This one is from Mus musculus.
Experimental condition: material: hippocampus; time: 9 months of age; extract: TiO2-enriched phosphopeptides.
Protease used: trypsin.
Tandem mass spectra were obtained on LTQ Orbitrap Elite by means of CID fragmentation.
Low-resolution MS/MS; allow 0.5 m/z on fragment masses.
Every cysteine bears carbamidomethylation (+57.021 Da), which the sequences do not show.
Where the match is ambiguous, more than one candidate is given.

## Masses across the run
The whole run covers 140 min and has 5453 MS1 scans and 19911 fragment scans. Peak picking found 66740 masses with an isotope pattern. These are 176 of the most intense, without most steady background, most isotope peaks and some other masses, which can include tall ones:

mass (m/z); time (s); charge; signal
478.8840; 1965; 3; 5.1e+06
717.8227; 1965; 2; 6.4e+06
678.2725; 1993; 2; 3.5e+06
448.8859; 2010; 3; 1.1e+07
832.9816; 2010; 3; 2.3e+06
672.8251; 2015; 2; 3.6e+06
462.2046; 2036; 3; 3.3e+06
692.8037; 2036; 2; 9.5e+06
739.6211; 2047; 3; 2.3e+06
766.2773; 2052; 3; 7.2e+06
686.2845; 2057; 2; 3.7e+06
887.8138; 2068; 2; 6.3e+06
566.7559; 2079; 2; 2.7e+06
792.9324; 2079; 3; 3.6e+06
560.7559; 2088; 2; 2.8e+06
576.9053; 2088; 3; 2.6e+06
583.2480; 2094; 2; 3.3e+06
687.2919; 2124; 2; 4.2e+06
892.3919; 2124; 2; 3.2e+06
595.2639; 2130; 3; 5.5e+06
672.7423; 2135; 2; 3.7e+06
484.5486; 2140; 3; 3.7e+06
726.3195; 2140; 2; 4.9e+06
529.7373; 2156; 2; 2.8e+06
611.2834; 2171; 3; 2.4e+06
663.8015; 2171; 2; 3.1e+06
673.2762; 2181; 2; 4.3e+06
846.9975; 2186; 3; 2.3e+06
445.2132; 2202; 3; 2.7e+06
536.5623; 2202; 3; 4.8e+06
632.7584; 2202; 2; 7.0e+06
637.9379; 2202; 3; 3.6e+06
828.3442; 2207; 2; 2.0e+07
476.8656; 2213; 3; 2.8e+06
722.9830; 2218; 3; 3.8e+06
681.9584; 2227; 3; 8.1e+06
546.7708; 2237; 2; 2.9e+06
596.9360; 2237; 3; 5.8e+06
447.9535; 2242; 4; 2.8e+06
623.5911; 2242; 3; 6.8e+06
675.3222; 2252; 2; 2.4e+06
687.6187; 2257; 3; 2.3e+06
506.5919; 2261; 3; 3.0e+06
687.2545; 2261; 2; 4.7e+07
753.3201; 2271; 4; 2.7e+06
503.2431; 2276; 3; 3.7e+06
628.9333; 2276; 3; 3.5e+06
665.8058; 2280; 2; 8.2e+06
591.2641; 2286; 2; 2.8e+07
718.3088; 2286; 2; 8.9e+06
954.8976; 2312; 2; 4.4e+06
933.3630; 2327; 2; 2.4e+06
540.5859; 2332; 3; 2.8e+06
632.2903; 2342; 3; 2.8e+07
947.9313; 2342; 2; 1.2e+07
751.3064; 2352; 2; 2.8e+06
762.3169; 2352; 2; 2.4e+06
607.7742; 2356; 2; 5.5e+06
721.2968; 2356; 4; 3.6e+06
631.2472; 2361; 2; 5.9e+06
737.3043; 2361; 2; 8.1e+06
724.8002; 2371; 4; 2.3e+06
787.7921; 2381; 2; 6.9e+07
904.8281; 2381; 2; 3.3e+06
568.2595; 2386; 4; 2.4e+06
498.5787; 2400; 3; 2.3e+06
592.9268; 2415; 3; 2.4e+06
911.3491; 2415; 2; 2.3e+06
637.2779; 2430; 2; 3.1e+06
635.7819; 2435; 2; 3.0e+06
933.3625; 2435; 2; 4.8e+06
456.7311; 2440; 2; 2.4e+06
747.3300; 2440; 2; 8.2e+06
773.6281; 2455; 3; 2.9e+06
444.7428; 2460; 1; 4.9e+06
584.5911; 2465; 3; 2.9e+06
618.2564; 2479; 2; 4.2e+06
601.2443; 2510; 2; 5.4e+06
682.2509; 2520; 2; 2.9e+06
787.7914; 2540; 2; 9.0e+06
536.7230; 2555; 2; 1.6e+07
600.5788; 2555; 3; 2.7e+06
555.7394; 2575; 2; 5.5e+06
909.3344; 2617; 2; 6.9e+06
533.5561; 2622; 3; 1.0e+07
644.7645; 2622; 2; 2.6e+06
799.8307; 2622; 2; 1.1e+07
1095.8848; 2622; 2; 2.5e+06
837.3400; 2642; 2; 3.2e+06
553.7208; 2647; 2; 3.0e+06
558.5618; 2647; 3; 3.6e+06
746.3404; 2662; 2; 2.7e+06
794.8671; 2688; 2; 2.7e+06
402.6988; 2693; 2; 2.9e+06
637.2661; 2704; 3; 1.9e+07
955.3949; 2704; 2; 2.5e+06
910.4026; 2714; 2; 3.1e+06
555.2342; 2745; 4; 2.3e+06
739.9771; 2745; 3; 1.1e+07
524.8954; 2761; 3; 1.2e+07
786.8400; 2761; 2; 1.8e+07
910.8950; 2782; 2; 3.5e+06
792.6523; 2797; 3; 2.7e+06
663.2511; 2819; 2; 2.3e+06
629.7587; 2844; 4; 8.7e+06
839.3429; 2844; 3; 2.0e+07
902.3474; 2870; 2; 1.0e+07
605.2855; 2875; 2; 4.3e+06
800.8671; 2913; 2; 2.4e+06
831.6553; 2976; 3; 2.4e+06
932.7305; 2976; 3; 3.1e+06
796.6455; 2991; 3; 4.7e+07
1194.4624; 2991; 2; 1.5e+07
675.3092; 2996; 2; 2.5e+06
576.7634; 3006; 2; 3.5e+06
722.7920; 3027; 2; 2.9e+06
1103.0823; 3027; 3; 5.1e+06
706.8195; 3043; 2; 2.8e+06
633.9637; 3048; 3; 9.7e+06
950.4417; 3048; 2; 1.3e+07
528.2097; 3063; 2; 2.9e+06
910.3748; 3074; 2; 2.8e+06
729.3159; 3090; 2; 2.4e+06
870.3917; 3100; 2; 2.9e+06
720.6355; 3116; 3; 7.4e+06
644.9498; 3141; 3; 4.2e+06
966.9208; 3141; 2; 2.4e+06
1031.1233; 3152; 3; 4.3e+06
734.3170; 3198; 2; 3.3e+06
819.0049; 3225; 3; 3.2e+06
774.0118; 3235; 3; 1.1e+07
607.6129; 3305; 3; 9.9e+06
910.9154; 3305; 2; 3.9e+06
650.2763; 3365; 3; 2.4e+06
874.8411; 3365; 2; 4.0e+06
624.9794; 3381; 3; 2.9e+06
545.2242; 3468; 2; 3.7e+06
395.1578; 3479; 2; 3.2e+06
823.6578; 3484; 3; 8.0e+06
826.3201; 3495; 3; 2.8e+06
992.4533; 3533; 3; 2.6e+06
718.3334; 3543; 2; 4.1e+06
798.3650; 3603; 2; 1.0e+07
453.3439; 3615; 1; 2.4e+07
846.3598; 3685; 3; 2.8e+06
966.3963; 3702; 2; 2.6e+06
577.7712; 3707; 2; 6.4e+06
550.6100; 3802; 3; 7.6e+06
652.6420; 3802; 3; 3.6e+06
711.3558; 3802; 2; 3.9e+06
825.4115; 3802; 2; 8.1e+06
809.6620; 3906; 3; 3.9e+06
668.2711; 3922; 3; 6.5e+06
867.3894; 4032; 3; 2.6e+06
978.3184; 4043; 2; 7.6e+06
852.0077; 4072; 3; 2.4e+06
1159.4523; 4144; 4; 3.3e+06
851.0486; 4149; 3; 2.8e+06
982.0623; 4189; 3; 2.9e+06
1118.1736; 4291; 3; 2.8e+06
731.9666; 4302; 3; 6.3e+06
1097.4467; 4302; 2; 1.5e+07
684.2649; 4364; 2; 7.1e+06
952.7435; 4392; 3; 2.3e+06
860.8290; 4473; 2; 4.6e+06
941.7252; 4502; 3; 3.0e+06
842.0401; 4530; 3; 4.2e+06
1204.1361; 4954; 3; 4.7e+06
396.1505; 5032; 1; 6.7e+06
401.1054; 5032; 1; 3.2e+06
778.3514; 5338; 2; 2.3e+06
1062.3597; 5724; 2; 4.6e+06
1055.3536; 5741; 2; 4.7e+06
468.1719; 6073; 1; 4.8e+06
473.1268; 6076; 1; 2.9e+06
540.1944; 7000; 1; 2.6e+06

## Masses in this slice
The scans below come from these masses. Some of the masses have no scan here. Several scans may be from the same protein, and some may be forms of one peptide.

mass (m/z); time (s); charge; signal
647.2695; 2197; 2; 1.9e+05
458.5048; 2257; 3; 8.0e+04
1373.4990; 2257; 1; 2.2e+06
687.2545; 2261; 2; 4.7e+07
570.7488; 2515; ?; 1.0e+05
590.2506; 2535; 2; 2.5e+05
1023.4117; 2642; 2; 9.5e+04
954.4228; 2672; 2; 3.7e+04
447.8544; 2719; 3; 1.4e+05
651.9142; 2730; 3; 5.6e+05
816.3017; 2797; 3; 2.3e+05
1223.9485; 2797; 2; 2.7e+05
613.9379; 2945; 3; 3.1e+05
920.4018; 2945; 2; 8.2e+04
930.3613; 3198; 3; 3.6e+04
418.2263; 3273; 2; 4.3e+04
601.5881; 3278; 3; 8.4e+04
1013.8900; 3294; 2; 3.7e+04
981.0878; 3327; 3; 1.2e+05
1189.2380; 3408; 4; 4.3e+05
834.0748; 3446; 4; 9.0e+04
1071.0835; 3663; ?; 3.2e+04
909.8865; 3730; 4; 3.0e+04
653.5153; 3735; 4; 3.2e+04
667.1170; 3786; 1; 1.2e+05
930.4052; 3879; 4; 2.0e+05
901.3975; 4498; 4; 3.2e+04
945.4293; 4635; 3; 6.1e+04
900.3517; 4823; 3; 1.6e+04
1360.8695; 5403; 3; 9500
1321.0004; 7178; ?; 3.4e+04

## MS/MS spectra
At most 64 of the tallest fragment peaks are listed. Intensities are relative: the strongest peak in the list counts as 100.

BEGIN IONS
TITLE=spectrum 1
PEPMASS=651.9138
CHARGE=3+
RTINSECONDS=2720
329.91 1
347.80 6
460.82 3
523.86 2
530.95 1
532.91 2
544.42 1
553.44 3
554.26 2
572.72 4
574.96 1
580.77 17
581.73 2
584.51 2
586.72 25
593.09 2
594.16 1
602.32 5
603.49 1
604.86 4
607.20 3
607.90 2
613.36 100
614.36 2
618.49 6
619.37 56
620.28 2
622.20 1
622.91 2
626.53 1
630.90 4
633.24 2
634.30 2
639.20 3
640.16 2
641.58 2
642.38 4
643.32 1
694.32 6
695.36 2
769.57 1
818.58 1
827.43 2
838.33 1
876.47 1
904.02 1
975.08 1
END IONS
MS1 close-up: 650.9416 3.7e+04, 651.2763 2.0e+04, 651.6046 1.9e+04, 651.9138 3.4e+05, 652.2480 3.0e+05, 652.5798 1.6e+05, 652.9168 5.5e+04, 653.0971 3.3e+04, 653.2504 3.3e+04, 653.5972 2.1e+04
Leading candidate: SDDS(ph)KSS(ph)S(ph)PEPVTHLK
Posterior probability: 35%
Other candidates: SDDS(ph)KS(ph)SS(ph)PEPVTHLK (30%); SDDSKS(ph)S(ph)S(ph)PEPVTHLK (10%); S(ph)DDSKSS(ph)S(ph)PEPVTHLK (5%)
The fragments leave the site open.
Peak annotations under the best match: 347.80 is y6++; 460.82 is y8++; 602.32 is b6-H3PO4; 603.49 is b6-H3PO4 iso1; 613.36 is b5; 614.36 is b5 iso1; 619.37 is precursor-H3PO4+++; 694.32 is y6; 695.36 is y6 iso1

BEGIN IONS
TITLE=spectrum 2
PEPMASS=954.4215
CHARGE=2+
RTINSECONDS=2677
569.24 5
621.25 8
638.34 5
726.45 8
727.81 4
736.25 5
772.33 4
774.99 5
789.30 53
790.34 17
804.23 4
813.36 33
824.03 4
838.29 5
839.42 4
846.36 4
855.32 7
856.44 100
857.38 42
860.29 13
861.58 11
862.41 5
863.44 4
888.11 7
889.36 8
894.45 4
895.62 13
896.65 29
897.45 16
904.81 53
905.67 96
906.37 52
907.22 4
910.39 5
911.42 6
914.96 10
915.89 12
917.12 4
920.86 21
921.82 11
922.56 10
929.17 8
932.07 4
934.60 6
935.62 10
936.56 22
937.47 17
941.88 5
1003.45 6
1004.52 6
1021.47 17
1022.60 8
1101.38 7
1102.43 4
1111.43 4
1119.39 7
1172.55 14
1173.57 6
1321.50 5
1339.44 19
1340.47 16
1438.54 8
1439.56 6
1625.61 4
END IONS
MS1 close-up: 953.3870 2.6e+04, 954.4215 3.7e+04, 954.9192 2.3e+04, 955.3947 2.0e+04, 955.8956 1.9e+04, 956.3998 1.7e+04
Leading candidate: NAGQVVS(ph)PQSAPACAENK
Posterior probability: 99%
Peak annotations: 569.24 is b6; 621.25 is y5; 638.34 is b7-H3PO4; 736.25 is b7; 772.33 is y7-NH3; 789.30 is y7; 790.34 is y7 iso1; 813.36 is y16-H3PO4++; 860.29 is y8; 905.67 is precursor-H3PO4++; 1021.47 is b11-H3PO4; 1022.60 is b11-H3PO4 iso1; 1101.38 is b11-H2O; 1119.39 is b11; 1172.55 is y11; 1173.57 is y11 iso1; 1321.50 is y12-H2O; 1339.44 is y12; 1438.54 is y13

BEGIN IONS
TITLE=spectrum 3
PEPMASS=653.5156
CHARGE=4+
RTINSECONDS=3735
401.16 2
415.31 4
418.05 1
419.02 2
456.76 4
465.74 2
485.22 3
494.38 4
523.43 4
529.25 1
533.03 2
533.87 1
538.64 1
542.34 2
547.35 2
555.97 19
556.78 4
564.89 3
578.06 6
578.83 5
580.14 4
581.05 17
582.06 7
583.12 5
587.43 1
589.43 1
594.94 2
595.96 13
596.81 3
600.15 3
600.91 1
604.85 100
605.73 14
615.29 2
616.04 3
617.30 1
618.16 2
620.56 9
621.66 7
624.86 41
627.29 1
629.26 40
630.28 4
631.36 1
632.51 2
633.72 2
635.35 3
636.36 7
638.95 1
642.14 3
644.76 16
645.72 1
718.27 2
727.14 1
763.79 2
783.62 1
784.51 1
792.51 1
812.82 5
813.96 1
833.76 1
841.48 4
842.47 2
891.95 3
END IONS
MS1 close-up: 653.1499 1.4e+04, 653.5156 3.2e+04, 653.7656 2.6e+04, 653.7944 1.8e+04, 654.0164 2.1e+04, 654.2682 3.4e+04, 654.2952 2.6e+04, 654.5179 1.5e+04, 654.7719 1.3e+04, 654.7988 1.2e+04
Leading candidate: no confident match

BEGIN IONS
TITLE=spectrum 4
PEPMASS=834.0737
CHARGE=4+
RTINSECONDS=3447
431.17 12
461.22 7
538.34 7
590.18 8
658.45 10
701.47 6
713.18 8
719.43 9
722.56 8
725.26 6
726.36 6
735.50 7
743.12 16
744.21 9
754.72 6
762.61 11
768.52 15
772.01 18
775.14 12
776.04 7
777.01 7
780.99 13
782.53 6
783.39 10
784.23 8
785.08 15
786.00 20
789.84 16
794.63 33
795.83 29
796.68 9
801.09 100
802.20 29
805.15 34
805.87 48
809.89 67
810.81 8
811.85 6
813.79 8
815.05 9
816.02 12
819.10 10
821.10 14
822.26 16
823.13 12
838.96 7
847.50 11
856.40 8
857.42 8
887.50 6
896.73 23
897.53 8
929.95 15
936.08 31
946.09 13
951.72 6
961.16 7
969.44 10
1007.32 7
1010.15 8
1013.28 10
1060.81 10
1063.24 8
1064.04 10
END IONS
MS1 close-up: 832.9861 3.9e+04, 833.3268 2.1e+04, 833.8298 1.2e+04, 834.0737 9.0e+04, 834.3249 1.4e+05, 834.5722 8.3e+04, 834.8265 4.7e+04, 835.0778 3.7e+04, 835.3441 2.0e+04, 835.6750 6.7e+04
Leading candidate: AEETPSQLDQDTQVQDMDEGS(ph)DDEEEGQK
Posterior probability: 75%
Other candidates: AEETPS(ph)QLDQDTQVQDMDEGSDDEEEGQK (5%)
The fragments leave the site open.
Peak annotations under the best match: 431.17 is b4; 461.22 is y4; 538.34 is y10-H3PO4++; 590.18 is y5; 719.43 is y6; 725.26 is b7-H2O; 743.12 is b7; 744.21 is b7 iso1; 772.01 is b14++; 783.39 is y14-H3PO4++; 809.89 is precursor-H3PO4++++; 847.50 is y15-H3PO4++; 856.40 is b8; 896.73 is y15++ or y16-H3PO4++; 946.09 is y16++; 961.16 is y17-H3PO4++; 1010.15 is y17++; 1060.81 is y18++

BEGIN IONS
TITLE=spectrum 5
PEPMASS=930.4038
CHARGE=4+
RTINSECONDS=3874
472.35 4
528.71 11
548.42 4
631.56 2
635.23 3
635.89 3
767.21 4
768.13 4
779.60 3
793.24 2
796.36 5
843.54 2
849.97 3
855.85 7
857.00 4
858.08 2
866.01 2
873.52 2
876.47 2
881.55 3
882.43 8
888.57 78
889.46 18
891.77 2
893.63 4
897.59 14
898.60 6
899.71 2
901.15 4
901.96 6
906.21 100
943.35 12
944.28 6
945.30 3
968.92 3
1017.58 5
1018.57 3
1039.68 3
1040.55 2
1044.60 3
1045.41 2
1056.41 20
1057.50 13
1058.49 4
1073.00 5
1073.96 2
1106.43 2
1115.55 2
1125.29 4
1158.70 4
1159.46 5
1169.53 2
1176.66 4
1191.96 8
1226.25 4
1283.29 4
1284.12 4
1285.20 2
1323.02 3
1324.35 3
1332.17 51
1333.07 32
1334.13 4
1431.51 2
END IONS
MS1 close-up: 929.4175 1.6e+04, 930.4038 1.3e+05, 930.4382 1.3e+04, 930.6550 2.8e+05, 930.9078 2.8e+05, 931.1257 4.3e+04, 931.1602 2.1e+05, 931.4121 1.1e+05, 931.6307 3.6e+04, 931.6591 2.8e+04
Leading candidate: LHESEEAFIPDDSSQYRT(ph)PS(ph)PGEQQQVQEVK
Posterior probability: 60%
Other candidates: LHESEEAFIPDDSS(ph)QYRTPS(ph)PGEQQQVQEVK (10%); LHESEEAFIPDDS(ph)SQYRTPS(ph)PGEQQQVQEVK (10%)
The fragments leave the site open.
Peak annotations under the best match: 528.71 is b9++; 796.36 is b7; 888.57 is y22+++; 906.21 is precursor-H3PO4++++; 943.35 is b8; 944.28 is b8 iso1; 1017.58 is y16++; 1044.60 is b18-H3PO4++; 1056.41 is b9; 1057.50 is b9 iso1; 1115.55 is y9; 1176.66 is b20-H3PO4++; 1191.96 is b30+++; 1226.25 is y20++; 1332.17 is y22++

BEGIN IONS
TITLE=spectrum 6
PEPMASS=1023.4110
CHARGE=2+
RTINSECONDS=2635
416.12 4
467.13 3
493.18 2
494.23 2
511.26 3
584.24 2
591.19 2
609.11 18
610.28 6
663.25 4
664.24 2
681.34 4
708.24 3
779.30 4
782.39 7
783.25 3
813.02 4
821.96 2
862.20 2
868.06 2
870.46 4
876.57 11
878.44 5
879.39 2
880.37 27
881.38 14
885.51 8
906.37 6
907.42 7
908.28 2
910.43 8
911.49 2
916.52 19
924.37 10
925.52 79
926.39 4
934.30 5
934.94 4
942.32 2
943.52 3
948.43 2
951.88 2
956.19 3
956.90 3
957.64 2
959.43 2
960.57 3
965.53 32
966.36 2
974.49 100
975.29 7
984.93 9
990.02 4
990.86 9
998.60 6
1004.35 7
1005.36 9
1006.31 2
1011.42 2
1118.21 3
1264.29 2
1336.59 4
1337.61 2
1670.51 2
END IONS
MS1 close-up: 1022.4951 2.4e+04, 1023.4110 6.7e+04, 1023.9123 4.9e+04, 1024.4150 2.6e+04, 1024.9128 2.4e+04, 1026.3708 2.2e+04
Leading candidate: unknown

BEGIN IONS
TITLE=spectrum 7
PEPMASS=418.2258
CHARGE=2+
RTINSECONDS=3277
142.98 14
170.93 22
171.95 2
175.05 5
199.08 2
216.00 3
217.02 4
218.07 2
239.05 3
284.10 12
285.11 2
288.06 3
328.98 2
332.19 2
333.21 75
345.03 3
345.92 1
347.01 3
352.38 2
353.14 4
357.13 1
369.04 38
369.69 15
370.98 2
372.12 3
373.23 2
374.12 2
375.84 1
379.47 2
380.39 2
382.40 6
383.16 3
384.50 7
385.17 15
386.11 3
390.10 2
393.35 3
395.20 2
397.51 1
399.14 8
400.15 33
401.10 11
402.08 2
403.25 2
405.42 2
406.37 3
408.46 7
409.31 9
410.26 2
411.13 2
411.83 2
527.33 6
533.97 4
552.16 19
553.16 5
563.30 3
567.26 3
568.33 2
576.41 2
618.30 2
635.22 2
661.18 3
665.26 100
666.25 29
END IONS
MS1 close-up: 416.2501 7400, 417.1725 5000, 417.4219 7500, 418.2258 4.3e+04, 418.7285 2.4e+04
Leading candidate: AVLS(ph)PIR
Posterior probability: 99%
Peak annotations: 142.98 is a2; 170.93 is b2; 175.05 is y1; 284.10 is b3; 288.06 is y2; 333.21 is y5++; 353.14 is b4-H3PO4; 369.04 is precursor-H3PO4++; 385.17 is y3; 386.11 is y3 iso1; 409.31 is precursor-H2O++; 552.16 is y4; 553.16 is y4 iso1; 563.30 is b6-H3PO4; 567.26 is y5-H3PO4; 661.18 is b6; 665.26 is y5; 666.25 is y5 iso1

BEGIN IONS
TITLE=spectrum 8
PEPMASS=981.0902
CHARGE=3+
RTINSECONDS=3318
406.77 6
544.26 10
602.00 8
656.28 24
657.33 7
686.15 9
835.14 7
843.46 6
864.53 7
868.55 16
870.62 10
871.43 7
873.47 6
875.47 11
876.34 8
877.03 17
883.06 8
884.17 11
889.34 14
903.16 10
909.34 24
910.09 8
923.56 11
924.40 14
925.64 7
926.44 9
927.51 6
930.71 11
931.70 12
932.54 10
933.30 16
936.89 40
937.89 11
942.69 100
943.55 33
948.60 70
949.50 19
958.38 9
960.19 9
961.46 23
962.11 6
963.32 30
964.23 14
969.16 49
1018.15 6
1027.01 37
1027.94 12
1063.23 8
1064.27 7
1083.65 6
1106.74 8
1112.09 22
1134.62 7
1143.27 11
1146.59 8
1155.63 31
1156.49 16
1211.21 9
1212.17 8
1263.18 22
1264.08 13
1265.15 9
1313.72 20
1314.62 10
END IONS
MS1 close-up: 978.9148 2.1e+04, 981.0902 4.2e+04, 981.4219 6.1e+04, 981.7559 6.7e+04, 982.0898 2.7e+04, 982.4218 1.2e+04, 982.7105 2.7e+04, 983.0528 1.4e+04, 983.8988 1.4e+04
Leading candidate: SEVTSQSGLSNSS(ph)DS(ph)LDSSTRPPSVTR
Posterior probability: 30%
Other candidates: SEVTSQSGLSNS(ph)S(ph)DSLDSSTRPPSVTR (15%); SEVTSQSGLSNS(ph)SDS(ph)LDSSTRPPSVTR (10%); SEVTSQSGLS(ph)NS(ph)SDSLDSSTRPPSVTR (5%)
The fragments leave the site open.
Peak annotations under the best match: 406.77 is y7++; 544.26 is y10++; 602.00 is y11++; 656.28 is y6; 657.33 is y6 iso1; 843.46 is y24-H3PO4+++; 870.62 is b16++; 883.06 is y15++; 889.34 is b9; 909.34 is y25+++; 926.44 is y16++; 948.60 is precursor-H3PO4+++; 958.38 is b10-H2O; 1018.15 is y18-H2O++; 1027.01 is y18++; 1063.23 is y20-H3PO4++; 1083.65 is y19++; 1106.74 is y21-H3PO4++; 1112.09 is y20++; 1134.62 is b21-H2O++; 1143.27 is b22-H3PO4++ or b21++; 1155.63 is y21++; 1263.18 is y23++; 1313.72 is y24++

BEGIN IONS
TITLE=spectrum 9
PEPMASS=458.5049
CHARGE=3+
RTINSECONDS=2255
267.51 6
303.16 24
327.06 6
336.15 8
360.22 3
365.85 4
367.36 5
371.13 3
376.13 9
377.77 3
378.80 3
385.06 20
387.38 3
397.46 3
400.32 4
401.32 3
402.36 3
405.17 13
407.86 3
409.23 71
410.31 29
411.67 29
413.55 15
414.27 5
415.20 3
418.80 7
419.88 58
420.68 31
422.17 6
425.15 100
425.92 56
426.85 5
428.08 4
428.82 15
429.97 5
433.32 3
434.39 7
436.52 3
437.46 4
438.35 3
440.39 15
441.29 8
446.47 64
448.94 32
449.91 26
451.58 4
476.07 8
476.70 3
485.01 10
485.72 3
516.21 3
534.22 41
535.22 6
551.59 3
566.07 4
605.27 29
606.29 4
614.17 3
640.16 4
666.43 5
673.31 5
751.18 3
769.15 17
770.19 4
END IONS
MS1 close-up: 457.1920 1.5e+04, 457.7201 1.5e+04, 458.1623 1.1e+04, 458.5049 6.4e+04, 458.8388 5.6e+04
Leading candidate: EIS(ph)DDEAEEEK
Posterior probability: 99%
Peak annotations: 303.16 is y5++; 336.15 is b6-H3PO4++; 376.13 is b6-H2O++; 385.06 is b6++; 405.17 is y3; 411.67 is b7-H2O++; 476.07 is b8-H2O++; 485.01 is b8++; 516.21 is y4-H2O; 534.22 is y4; 535.22 is y4 iso1; 605.27 is y5; 606.29 is y5 iso1; 640.16 is b5; 769.15 is b6; 770.19 is b6 iso1

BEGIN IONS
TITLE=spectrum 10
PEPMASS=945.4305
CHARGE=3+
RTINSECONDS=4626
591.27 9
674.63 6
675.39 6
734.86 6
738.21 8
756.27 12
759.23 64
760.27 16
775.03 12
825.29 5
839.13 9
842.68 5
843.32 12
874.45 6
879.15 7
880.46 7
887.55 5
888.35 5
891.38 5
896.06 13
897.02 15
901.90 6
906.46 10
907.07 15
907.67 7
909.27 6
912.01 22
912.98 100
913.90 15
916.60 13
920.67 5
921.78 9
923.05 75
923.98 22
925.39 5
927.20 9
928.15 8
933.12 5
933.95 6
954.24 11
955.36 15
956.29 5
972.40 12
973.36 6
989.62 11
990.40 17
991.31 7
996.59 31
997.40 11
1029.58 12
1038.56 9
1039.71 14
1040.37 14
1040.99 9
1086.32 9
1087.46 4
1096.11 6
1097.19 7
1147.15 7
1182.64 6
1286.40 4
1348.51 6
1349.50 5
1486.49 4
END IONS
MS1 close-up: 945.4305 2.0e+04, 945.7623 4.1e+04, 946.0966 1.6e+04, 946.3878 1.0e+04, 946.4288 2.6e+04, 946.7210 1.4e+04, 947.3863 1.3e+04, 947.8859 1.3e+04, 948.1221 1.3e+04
Leading candidate: DPEEATLSFPAQSLS(ph)PEPVPQEEEK
Posterior probability: 95%
Peak annotations: 591.27 is y10++; 734.86 is b14-H2O++; 738.21 is b7-H2O; 756.27 is b7; 759.23 is y6; 760.27 is y6 iso1; 775.03 is y13++; 839.13 is y14++; 843.32 is b8; 891.38 is b17-H3PO4++; 912.98 is precursor-H3PO4+++; 923.05 is y16++; 955.36 is y8; 956.29 is y8 iso1; 972.40 is b9-H2O; 973.36 is b9-H2O iso1; 989.62 is b19-H3PO4++; 990.40 is b9; 991.31 is b9 iso1; 996.59 is y17++; 1029.58 is b19-H2O++; 1038.56 is b19++; 1040.37 is y18++; 1147.15 is y20++; 1182.64 is y21++; 1286.40 is b12; 1348.51 is y11; 1349.50 is y11 iso1

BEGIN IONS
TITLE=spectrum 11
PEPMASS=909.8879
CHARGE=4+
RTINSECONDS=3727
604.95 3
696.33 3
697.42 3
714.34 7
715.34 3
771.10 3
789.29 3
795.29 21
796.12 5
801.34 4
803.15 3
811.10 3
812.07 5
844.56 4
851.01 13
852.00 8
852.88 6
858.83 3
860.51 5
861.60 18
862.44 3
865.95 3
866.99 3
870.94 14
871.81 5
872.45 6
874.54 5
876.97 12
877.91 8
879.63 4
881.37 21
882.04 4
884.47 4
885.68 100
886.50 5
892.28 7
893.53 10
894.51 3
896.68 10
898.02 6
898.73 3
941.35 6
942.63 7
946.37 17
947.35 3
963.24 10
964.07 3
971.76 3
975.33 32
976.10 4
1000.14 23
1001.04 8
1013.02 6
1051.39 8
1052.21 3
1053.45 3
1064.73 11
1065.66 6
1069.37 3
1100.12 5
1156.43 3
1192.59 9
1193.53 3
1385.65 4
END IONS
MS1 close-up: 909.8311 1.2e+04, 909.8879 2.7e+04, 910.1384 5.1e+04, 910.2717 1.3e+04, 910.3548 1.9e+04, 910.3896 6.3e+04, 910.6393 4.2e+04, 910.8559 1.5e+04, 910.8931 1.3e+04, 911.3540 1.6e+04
Leading candidate: GQNGEDLSTGGAS(ph)PSAEGEPMSESLVQPGHDSEATK
Posterior probability: 55%
Other candidates: GQNGEDLSTGGASPSAEGEPMSES(ph)LVQPGHDSEATK (10%); GQNGEDLSTGGASPS(ph)AEGEPMSESLVQPGHDSEATK (10%); GQNGEDLST(ph)GGASPSAEGEPMSESLVQPGHDSEATK (5%)
The fragments leave the site open.
Peak annotations under the best match: 696.33 is b7-H2O; 714.34 is b7; 715.34 is b7 iso1; 795.29 is y23+++; 801.34 is b8; 851.01 is y24+++; 885.68 is precursor-H3PO4++++; 893.53 is y26+++; 946.37 is y28+++; 975.33 is y29+++; 1000.14 is y19++; 1064.73 is y20++; 1100.12 is y21++; 1156.43 is b13-H3PO4

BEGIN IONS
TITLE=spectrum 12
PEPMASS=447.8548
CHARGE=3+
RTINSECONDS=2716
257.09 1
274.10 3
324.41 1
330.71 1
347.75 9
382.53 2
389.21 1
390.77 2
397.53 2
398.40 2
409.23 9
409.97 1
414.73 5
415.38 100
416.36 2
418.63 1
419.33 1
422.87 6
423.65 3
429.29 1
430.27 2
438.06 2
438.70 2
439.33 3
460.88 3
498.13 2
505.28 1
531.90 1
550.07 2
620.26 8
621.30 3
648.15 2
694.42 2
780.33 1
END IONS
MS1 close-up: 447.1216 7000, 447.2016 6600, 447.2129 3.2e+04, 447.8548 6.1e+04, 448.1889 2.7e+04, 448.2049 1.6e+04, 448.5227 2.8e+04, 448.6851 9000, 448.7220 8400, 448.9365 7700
Leading candidate: S(ph)SS(ph)PEPVTHLK
Posterior probability: 45%
Other candidates: SS(ph)S(ph)PEPVTHLK (30%); S(ph)S(ph)SPEPVTHLK (10%)
The fragments leave the site open.
Peak annotations under the best match: 347.75 is y6++; 415.38 is precursor-H3PO4+++; 422.87 is b7++; 460.88 is y8++; 498.13 is y4

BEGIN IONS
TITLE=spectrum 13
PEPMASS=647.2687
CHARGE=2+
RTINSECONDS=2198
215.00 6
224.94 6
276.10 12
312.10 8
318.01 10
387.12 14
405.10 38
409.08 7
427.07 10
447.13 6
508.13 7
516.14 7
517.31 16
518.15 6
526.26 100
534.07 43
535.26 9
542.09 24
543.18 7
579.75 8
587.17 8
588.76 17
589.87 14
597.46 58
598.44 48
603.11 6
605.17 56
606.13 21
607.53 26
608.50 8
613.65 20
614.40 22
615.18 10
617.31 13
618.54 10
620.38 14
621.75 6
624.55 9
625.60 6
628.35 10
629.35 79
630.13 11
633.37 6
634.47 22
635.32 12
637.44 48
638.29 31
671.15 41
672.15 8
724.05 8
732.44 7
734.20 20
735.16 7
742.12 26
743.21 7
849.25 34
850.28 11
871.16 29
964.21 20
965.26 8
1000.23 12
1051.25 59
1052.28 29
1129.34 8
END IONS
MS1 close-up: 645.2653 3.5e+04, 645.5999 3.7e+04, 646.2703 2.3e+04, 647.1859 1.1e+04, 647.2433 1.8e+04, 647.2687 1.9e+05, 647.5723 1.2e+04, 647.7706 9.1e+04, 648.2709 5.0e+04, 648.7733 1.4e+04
Against scan 9, the neutral mass is about 79.97 Da lighter. Recurring here: that scan's y3, y4 and y5.
Leading candidate: EISDDEAEEEK
Posterior probability: 99%
Peak annotations: 215.00 is a2; 224.94 is b2-H2O; 276.10 is y2; 312.10 is b3-H2O; 387.12 is y3-H2O; 405.10 is y3; 427.07 is b4-H2O; 516.14 is y4-H2O; 526.26 is y9++; 534.07 is y4; 535.26 is y4 iso1; 542.09 is b5-H2O; 543.18 is b5-H2O iso1; 587.17 is y5-H2O; 605.17 is y5; 606.13 is y5 iso1; 671.15 is b6-H2O; 672.15 is b6-H2O iso1; 734.20 is y6; 735.16 is y6 iso1; 742.12 is b7-H2O; 849.25 is y7; 850.28 is y7 iso1; 871.16 is b8-H2O; 964.21 is y8; 965.26 is y8 iso1; 1000.23 is b9-H2O; 1051.25 is y9; 1052.28 is y9 iso1; 1129.34 is b10-H2O

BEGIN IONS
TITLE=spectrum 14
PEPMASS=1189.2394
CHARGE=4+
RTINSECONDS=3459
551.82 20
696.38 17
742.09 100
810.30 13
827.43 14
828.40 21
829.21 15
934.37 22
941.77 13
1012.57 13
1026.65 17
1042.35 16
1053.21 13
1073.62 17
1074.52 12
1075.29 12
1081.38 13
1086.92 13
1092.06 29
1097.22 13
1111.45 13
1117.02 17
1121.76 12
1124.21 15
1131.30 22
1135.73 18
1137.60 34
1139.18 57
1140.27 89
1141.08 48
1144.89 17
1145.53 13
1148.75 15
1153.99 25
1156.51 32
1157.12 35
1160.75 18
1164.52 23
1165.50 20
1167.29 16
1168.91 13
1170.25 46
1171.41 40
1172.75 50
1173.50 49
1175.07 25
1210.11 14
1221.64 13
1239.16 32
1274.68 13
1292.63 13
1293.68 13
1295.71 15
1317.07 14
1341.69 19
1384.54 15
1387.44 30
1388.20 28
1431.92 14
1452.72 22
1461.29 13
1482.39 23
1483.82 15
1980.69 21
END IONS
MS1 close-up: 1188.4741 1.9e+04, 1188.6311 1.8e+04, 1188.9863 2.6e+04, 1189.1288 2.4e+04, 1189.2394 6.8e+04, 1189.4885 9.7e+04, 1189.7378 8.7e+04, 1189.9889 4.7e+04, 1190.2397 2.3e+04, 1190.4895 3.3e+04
Leading candidate: not identified

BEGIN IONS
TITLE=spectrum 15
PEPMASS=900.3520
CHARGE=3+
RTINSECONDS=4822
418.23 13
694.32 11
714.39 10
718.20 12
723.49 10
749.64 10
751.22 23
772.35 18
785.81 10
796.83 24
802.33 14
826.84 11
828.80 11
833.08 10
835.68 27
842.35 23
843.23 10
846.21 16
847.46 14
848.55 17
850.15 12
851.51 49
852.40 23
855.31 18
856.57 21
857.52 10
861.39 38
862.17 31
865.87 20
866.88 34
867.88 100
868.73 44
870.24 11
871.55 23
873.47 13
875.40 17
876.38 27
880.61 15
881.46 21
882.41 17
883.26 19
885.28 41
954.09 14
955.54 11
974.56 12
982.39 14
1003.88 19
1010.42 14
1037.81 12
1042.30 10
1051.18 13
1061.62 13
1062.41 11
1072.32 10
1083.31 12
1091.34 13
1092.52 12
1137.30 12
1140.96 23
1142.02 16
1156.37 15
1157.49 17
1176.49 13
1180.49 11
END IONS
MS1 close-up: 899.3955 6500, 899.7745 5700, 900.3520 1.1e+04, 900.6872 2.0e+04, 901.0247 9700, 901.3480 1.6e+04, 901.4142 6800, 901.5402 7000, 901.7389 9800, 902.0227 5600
Leading candidate: SS(ph)ASHVSDPT(ph)ADDIFEEGFESPSK
Posterior probability: 15%
Other candidates: SSAS(ph)HVSDPT(ph)ADDIFEEGFESPSK (10%); SS(ph)AS(ph)HVSDPTADDIFEEGFESPSK (10%); SS(ph)ASHVS(ph)DPTADDIFEEGFESPSK (10%)
The fragments leave the site open.
Peak annotations under the best match: 418.23 is y4; 694.32 is y6; 723.49 is b14-H3PO4++; 751.22 is y7; 772.35 is b14++; 785.81 is y14++; 796.83 is b15-H3PO4++; 851.51 is b8; 852.40 is b8 iso1; 861.39 is b16-H3PO4++; 867.88 is precursor-H3PO4+++; 876.38 is y15++; 982.39 is y17++; 1156.37 is y10

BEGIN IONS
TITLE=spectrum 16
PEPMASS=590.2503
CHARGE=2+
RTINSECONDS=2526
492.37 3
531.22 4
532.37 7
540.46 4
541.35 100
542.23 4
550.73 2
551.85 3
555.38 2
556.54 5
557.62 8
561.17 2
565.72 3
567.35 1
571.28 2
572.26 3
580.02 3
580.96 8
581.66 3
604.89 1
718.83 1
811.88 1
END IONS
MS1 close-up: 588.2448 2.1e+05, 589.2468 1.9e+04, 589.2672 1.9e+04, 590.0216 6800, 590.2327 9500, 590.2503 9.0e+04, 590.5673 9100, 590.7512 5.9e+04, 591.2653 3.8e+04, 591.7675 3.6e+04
Leading candidate: S(ph)RSGSIIGS(ph)R
Posterior probability: 20%
Other candidates: SRS(ph)GSIIGS(ph)R (15%); SRSGS(ph)IIGS(ph)R (10%); S(ph)RSGS(ph)IIGSR (5%)
The fragments leave the site open.
Peak annotations under the best match: 541.35 is precursor-H3PO4++

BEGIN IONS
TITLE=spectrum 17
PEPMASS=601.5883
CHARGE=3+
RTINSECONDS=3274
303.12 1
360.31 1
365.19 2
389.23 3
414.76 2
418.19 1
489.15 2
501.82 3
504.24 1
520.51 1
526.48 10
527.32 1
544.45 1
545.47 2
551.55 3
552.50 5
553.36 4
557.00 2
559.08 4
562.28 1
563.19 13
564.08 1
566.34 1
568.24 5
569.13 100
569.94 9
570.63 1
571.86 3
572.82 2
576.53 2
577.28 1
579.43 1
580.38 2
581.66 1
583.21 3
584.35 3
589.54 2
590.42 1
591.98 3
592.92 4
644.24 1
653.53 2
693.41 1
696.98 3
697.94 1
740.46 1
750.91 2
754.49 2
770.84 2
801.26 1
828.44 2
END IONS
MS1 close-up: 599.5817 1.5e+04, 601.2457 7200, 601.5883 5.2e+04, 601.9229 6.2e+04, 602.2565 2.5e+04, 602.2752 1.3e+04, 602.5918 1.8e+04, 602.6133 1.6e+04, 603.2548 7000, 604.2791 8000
Leading candidate: AGS(ph)DSFRPGEWDDRK
Posterior probability: 98%
Peak annotations: 501.82 is y8++; 526.48 is y13-H3PO4+++; 569.13 is precursor-H3PO4+++; 696.98 is y11++

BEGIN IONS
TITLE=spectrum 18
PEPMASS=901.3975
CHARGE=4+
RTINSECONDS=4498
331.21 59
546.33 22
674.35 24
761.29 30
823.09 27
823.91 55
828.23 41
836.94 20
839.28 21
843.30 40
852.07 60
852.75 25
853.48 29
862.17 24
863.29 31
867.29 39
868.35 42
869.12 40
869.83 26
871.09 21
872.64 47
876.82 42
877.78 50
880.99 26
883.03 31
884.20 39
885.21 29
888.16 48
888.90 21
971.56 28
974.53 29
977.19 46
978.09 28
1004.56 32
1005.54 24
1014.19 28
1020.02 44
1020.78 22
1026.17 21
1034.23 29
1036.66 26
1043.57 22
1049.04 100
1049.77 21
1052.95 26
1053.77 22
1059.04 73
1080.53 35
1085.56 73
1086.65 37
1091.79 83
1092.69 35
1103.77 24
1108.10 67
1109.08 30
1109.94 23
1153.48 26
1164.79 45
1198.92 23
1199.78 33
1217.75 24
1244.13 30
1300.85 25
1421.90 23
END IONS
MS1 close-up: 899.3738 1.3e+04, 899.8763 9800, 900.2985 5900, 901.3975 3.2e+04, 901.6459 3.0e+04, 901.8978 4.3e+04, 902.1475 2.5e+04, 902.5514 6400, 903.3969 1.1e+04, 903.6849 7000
Leading candidate: EM(ox)PGS(ph)NIESS(ph)PEVEERPAVLSALDQSQSQPSK
Posterior probability: 40%
Other candidates: EM(ox)PGSNIES(ph)S(ph)PEVEERPAVLSALDQSQSQPSK (25%); EM(ox)PGS(ph)NIES(ph)SPEVEERPAVLSALDQSQSQPSK (15%)
The fragments leave the site open.
Peak annotations under the best match: 331.21 is y3; 546.33 is y5; 674.35 is y6; 761.29 is y7; 828.23 is y16++; 876.82 is precursor-H3PO4++++; 974.53 is b16++; 1004.56 is y9; 1005.54 is y9 iso1; 1085.56 is y20++; 1108.10 is b19++; 1164.79 is b20++; 1198.92 is b21-H2O++; 1421.90 is b25++

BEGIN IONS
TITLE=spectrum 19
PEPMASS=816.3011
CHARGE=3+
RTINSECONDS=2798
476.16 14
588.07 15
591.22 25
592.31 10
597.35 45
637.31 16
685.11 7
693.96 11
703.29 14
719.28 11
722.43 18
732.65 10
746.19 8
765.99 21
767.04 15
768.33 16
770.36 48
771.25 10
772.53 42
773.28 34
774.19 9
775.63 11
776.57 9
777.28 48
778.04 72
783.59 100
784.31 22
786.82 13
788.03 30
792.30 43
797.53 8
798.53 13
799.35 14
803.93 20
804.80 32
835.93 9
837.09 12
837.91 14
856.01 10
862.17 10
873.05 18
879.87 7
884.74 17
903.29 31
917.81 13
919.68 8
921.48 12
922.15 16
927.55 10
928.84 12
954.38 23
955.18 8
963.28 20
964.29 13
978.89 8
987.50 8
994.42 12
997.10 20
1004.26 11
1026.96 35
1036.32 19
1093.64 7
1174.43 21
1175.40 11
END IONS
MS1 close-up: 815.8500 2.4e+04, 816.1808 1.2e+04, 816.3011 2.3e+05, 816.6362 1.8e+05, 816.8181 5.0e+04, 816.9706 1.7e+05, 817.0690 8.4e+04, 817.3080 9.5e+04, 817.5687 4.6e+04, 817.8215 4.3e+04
Leading candidate: GGQDDDDAETGLT(ph)EGEGEGEEEK
Posterior probability: 95%
Peak annotations: 591.22 is y5; 592.31 is y5 iso1; 637.31 is y11++; 693.96 is y12++ or b14-H3PO4++; 703.29 is y6-NH3 or b7; 722.43 is y13++ or b15-H3PO4++; 746.19 is a8; 772.53 is y14++; 777.28 is y7; 783.59 is precursor-H3PO4+++; 786.82 is b16-H3PO4++; 835.93 is b16++; 873.05 is y16++; 879.87 is b18-H3PO4++; 903.29 is b9; 928.84 is b18++; 963.28 is y9; 964.29 is y9 iso1; 1004.26 is b10; 1174.43 is b12

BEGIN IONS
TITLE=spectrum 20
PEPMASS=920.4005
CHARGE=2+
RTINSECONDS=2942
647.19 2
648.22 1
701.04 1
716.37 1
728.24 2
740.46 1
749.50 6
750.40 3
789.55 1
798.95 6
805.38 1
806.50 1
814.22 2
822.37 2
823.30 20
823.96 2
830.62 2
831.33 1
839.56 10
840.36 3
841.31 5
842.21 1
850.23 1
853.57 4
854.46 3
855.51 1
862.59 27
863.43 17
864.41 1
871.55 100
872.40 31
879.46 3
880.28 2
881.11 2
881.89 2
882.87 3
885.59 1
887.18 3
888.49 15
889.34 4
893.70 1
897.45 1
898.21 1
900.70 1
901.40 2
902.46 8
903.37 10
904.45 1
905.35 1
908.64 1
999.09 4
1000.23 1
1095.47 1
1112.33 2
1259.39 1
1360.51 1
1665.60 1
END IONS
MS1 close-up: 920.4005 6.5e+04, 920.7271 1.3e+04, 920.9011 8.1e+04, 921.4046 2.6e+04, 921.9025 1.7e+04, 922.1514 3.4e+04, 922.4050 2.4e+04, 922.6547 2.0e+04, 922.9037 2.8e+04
Leading candidate: NEVHTM(ox)LGQS(ph)TEEIR
Posterior probability: 95%
Peak annotations: 728.24 is b6; 749.50 is y12++; 798.95 is y13++; 814.22 is y6; 823.30 is b7-H2O; 841.31 is b7; 842.21 is b7 iso1; 871.55 is precursor-H3PO4++; 881.11 is b8-NH3; 901.40 is y8-H3PO4; 1112.33 is y9

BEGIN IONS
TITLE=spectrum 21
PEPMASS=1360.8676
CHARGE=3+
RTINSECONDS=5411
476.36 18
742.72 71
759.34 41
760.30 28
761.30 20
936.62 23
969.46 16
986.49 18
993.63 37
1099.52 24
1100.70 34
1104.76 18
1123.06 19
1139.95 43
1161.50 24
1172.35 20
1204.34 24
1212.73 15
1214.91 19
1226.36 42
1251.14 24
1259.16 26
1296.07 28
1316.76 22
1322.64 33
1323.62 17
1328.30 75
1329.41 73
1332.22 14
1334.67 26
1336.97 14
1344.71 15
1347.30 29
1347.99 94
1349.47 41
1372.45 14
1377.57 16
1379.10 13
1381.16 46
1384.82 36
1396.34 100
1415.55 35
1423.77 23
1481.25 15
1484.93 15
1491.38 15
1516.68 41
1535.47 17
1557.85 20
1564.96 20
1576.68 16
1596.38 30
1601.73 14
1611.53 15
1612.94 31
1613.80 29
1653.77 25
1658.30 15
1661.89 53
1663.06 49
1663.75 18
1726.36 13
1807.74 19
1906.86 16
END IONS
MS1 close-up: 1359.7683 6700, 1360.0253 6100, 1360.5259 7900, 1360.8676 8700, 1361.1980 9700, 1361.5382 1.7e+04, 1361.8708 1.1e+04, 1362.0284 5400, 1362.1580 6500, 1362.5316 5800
Leading candidate: DETEYEYS(ph)GS(ph)EEEEEENDSGEPSSILNLPGESTLR
Posterior probability: 25%
Other candidates: DET(ph)EYEYS(ph)GSEEEEEENDSGEPSSILNLPGESTLR (10%); DET(ph)EYEYSGS(ph)EEEEEENDSGEPSSILNLPGESTLR (10%); DETEYEY(ph)S(ph)GSEEEEEENDSGEPSSILNLPGESTLR (5%)
The fragments leave the site open.
Peak annotations under the best match: 476.36 is y4; 742.72 is y14++; 759.34 is y7; 936.62 is y18++; 969.46 is y9-NH3; 986.49 is y9; 993.63 is y19++; 1099.52 is y10; 1212.73 is y11; 1328.30 is precursor-H3PO4+++; 1347.99 is b22++; 1491.38 is b25++; 1612.94 is y15; 1613.80 is y15 iso1; 1661.89 is b28++

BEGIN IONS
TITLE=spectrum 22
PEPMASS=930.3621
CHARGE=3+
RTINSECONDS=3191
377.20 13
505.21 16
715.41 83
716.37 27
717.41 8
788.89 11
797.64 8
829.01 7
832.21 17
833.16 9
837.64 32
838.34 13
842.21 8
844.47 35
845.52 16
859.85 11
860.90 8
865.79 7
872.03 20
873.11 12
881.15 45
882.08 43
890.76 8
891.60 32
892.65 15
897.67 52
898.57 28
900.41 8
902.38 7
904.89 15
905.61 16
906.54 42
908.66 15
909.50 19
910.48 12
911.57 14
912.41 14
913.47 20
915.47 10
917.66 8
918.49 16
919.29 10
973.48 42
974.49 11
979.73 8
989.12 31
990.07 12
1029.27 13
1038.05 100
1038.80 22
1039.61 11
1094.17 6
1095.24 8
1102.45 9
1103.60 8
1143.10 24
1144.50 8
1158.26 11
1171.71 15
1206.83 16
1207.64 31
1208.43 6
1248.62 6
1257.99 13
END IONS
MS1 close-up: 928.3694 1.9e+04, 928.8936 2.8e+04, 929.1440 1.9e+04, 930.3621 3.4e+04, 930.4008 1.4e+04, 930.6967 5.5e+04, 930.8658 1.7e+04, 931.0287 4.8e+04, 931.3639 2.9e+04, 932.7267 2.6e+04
Leading candidate: KDEES(ph)DEEEEEEEEEEPLGATTR
Posterior probability: 90%
Peak annotations: 377.20 is y3; 505.21 is y5; 715.41 is y7; 716.37 is y7 iso1; 844.47 is y8; 845.52 is y8 iso1; 859.85 is b14-H3PO4++; 897.67 is precursor-H3PO4+++; 908.66 is b14++; 973.48 is y9; 974.49 is y9 iso1; 989.12 is b16-H3PO4++; 1038.05 is b16++; 1094.17 is b18-H3PO4++; 1102.45 is y10; 1143.10 is b18++; 1144.50 is y19++; 1171.71 is b19++; 1206.83 is b20++; 1248.62 is b21-H2O++

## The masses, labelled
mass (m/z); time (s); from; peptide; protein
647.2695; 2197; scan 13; EISDDEAEEEK; Hsp90ab1
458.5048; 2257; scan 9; EIS(ph)DDEAEEEK; Hsp90ab1
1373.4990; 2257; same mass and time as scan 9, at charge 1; EIS(ph)DDEAEEEK; Hsp90ab1
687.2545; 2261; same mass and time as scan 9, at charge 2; EIS(ph)DDEAEEEK; Hsp90ab1
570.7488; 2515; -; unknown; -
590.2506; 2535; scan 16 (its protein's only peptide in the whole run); S(ph)RSGSIIGS(ph)R (only a guess); Srsf7, if the peptide is right (rests on one peptide)
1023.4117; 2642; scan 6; unknown; -
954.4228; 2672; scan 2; NAGQVVS(ph)PQSAPACAENK; Slc4a10
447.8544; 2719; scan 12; S(ph)SS(ph)PEPVTHLK (site uncertain); Arhgap1
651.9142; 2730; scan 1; SDDS(ph)KSS(ph)S(ph)PEPVTHLK (only a guess); Arhgap1, if the peptide is right
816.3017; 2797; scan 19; GGQDDDDAETGLT(ph)EGEGEGEEEK; Syt2
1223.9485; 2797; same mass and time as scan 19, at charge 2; GGQDDDDAETGLT(ph)EGEGEGEEEK; Syt2
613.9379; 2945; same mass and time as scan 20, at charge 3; NEVHTM(ox)LGQS(ph)TEEIR; Apoe
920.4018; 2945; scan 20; NEVHTM(ox)LGQS(ph)TEEIR; Apoe
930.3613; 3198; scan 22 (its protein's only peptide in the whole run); KDEES(ph)DEEEEEEEEEEPLGATTR; Bod1l (rests on one peptide)
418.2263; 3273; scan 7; AVLS(ph)PIR; Mical3
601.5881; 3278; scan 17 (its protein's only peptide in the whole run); AGS(ph)DSFRPGEWDDRK; Tmbim1 (rests on one peptide)
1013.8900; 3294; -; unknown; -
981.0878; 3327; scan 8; SEVTSQSGLSNSS(ph)DS(ph)LDSSTRPPSVTR (only a guess); Dlgap4, if the peptide is right
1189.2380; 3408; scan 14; unknown; -
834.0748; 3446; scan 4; AEETPSQLDQDTQVQDMDEGS(ph)DDEEEGQK (uncertain); Sf3a1, if the peptide is right
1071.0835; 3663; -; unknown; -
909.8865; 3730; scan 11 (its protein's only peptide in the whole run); GQNGEDLSTGGAS(ph)PSAEGEPMSESLVQPGHDSEATK (site uncertain); Hexim1 (rests on one peptide)
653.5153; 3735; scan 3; unknown; -
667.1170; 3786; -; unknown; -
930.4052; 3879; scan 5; LHESEEAFIPDDSSQYRT(ph)PS(ph)PGEQQQVQEVK (site uncertain); Small membrane A-kinase anchor protein (Q9CPS8)
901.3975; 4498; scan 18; EM(ox)PGS(ph)NIESS(ph)PEVEERPAVLSALDQSQSQPSK (only a guess); Srrm2, if the peptide is right
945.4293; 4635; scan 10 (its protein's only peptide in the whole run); DPEEATLSFPAQSLS(ph)PEPVPQEEEK; Apbb1 (rests on one peptide)
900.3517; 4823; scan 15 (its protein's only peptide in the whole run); SS(ph)ASHVSDPT(ph)ADDIFEEGFESPSK (only a guess); Dab1, if the peptide is right (rests on one peptide)
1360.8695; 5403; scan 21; DETEYEYS(ph)GS(ph)EEEEEENDSGEPSSILNLPGESTLR (only a guess); Tnik, if the peptide is right
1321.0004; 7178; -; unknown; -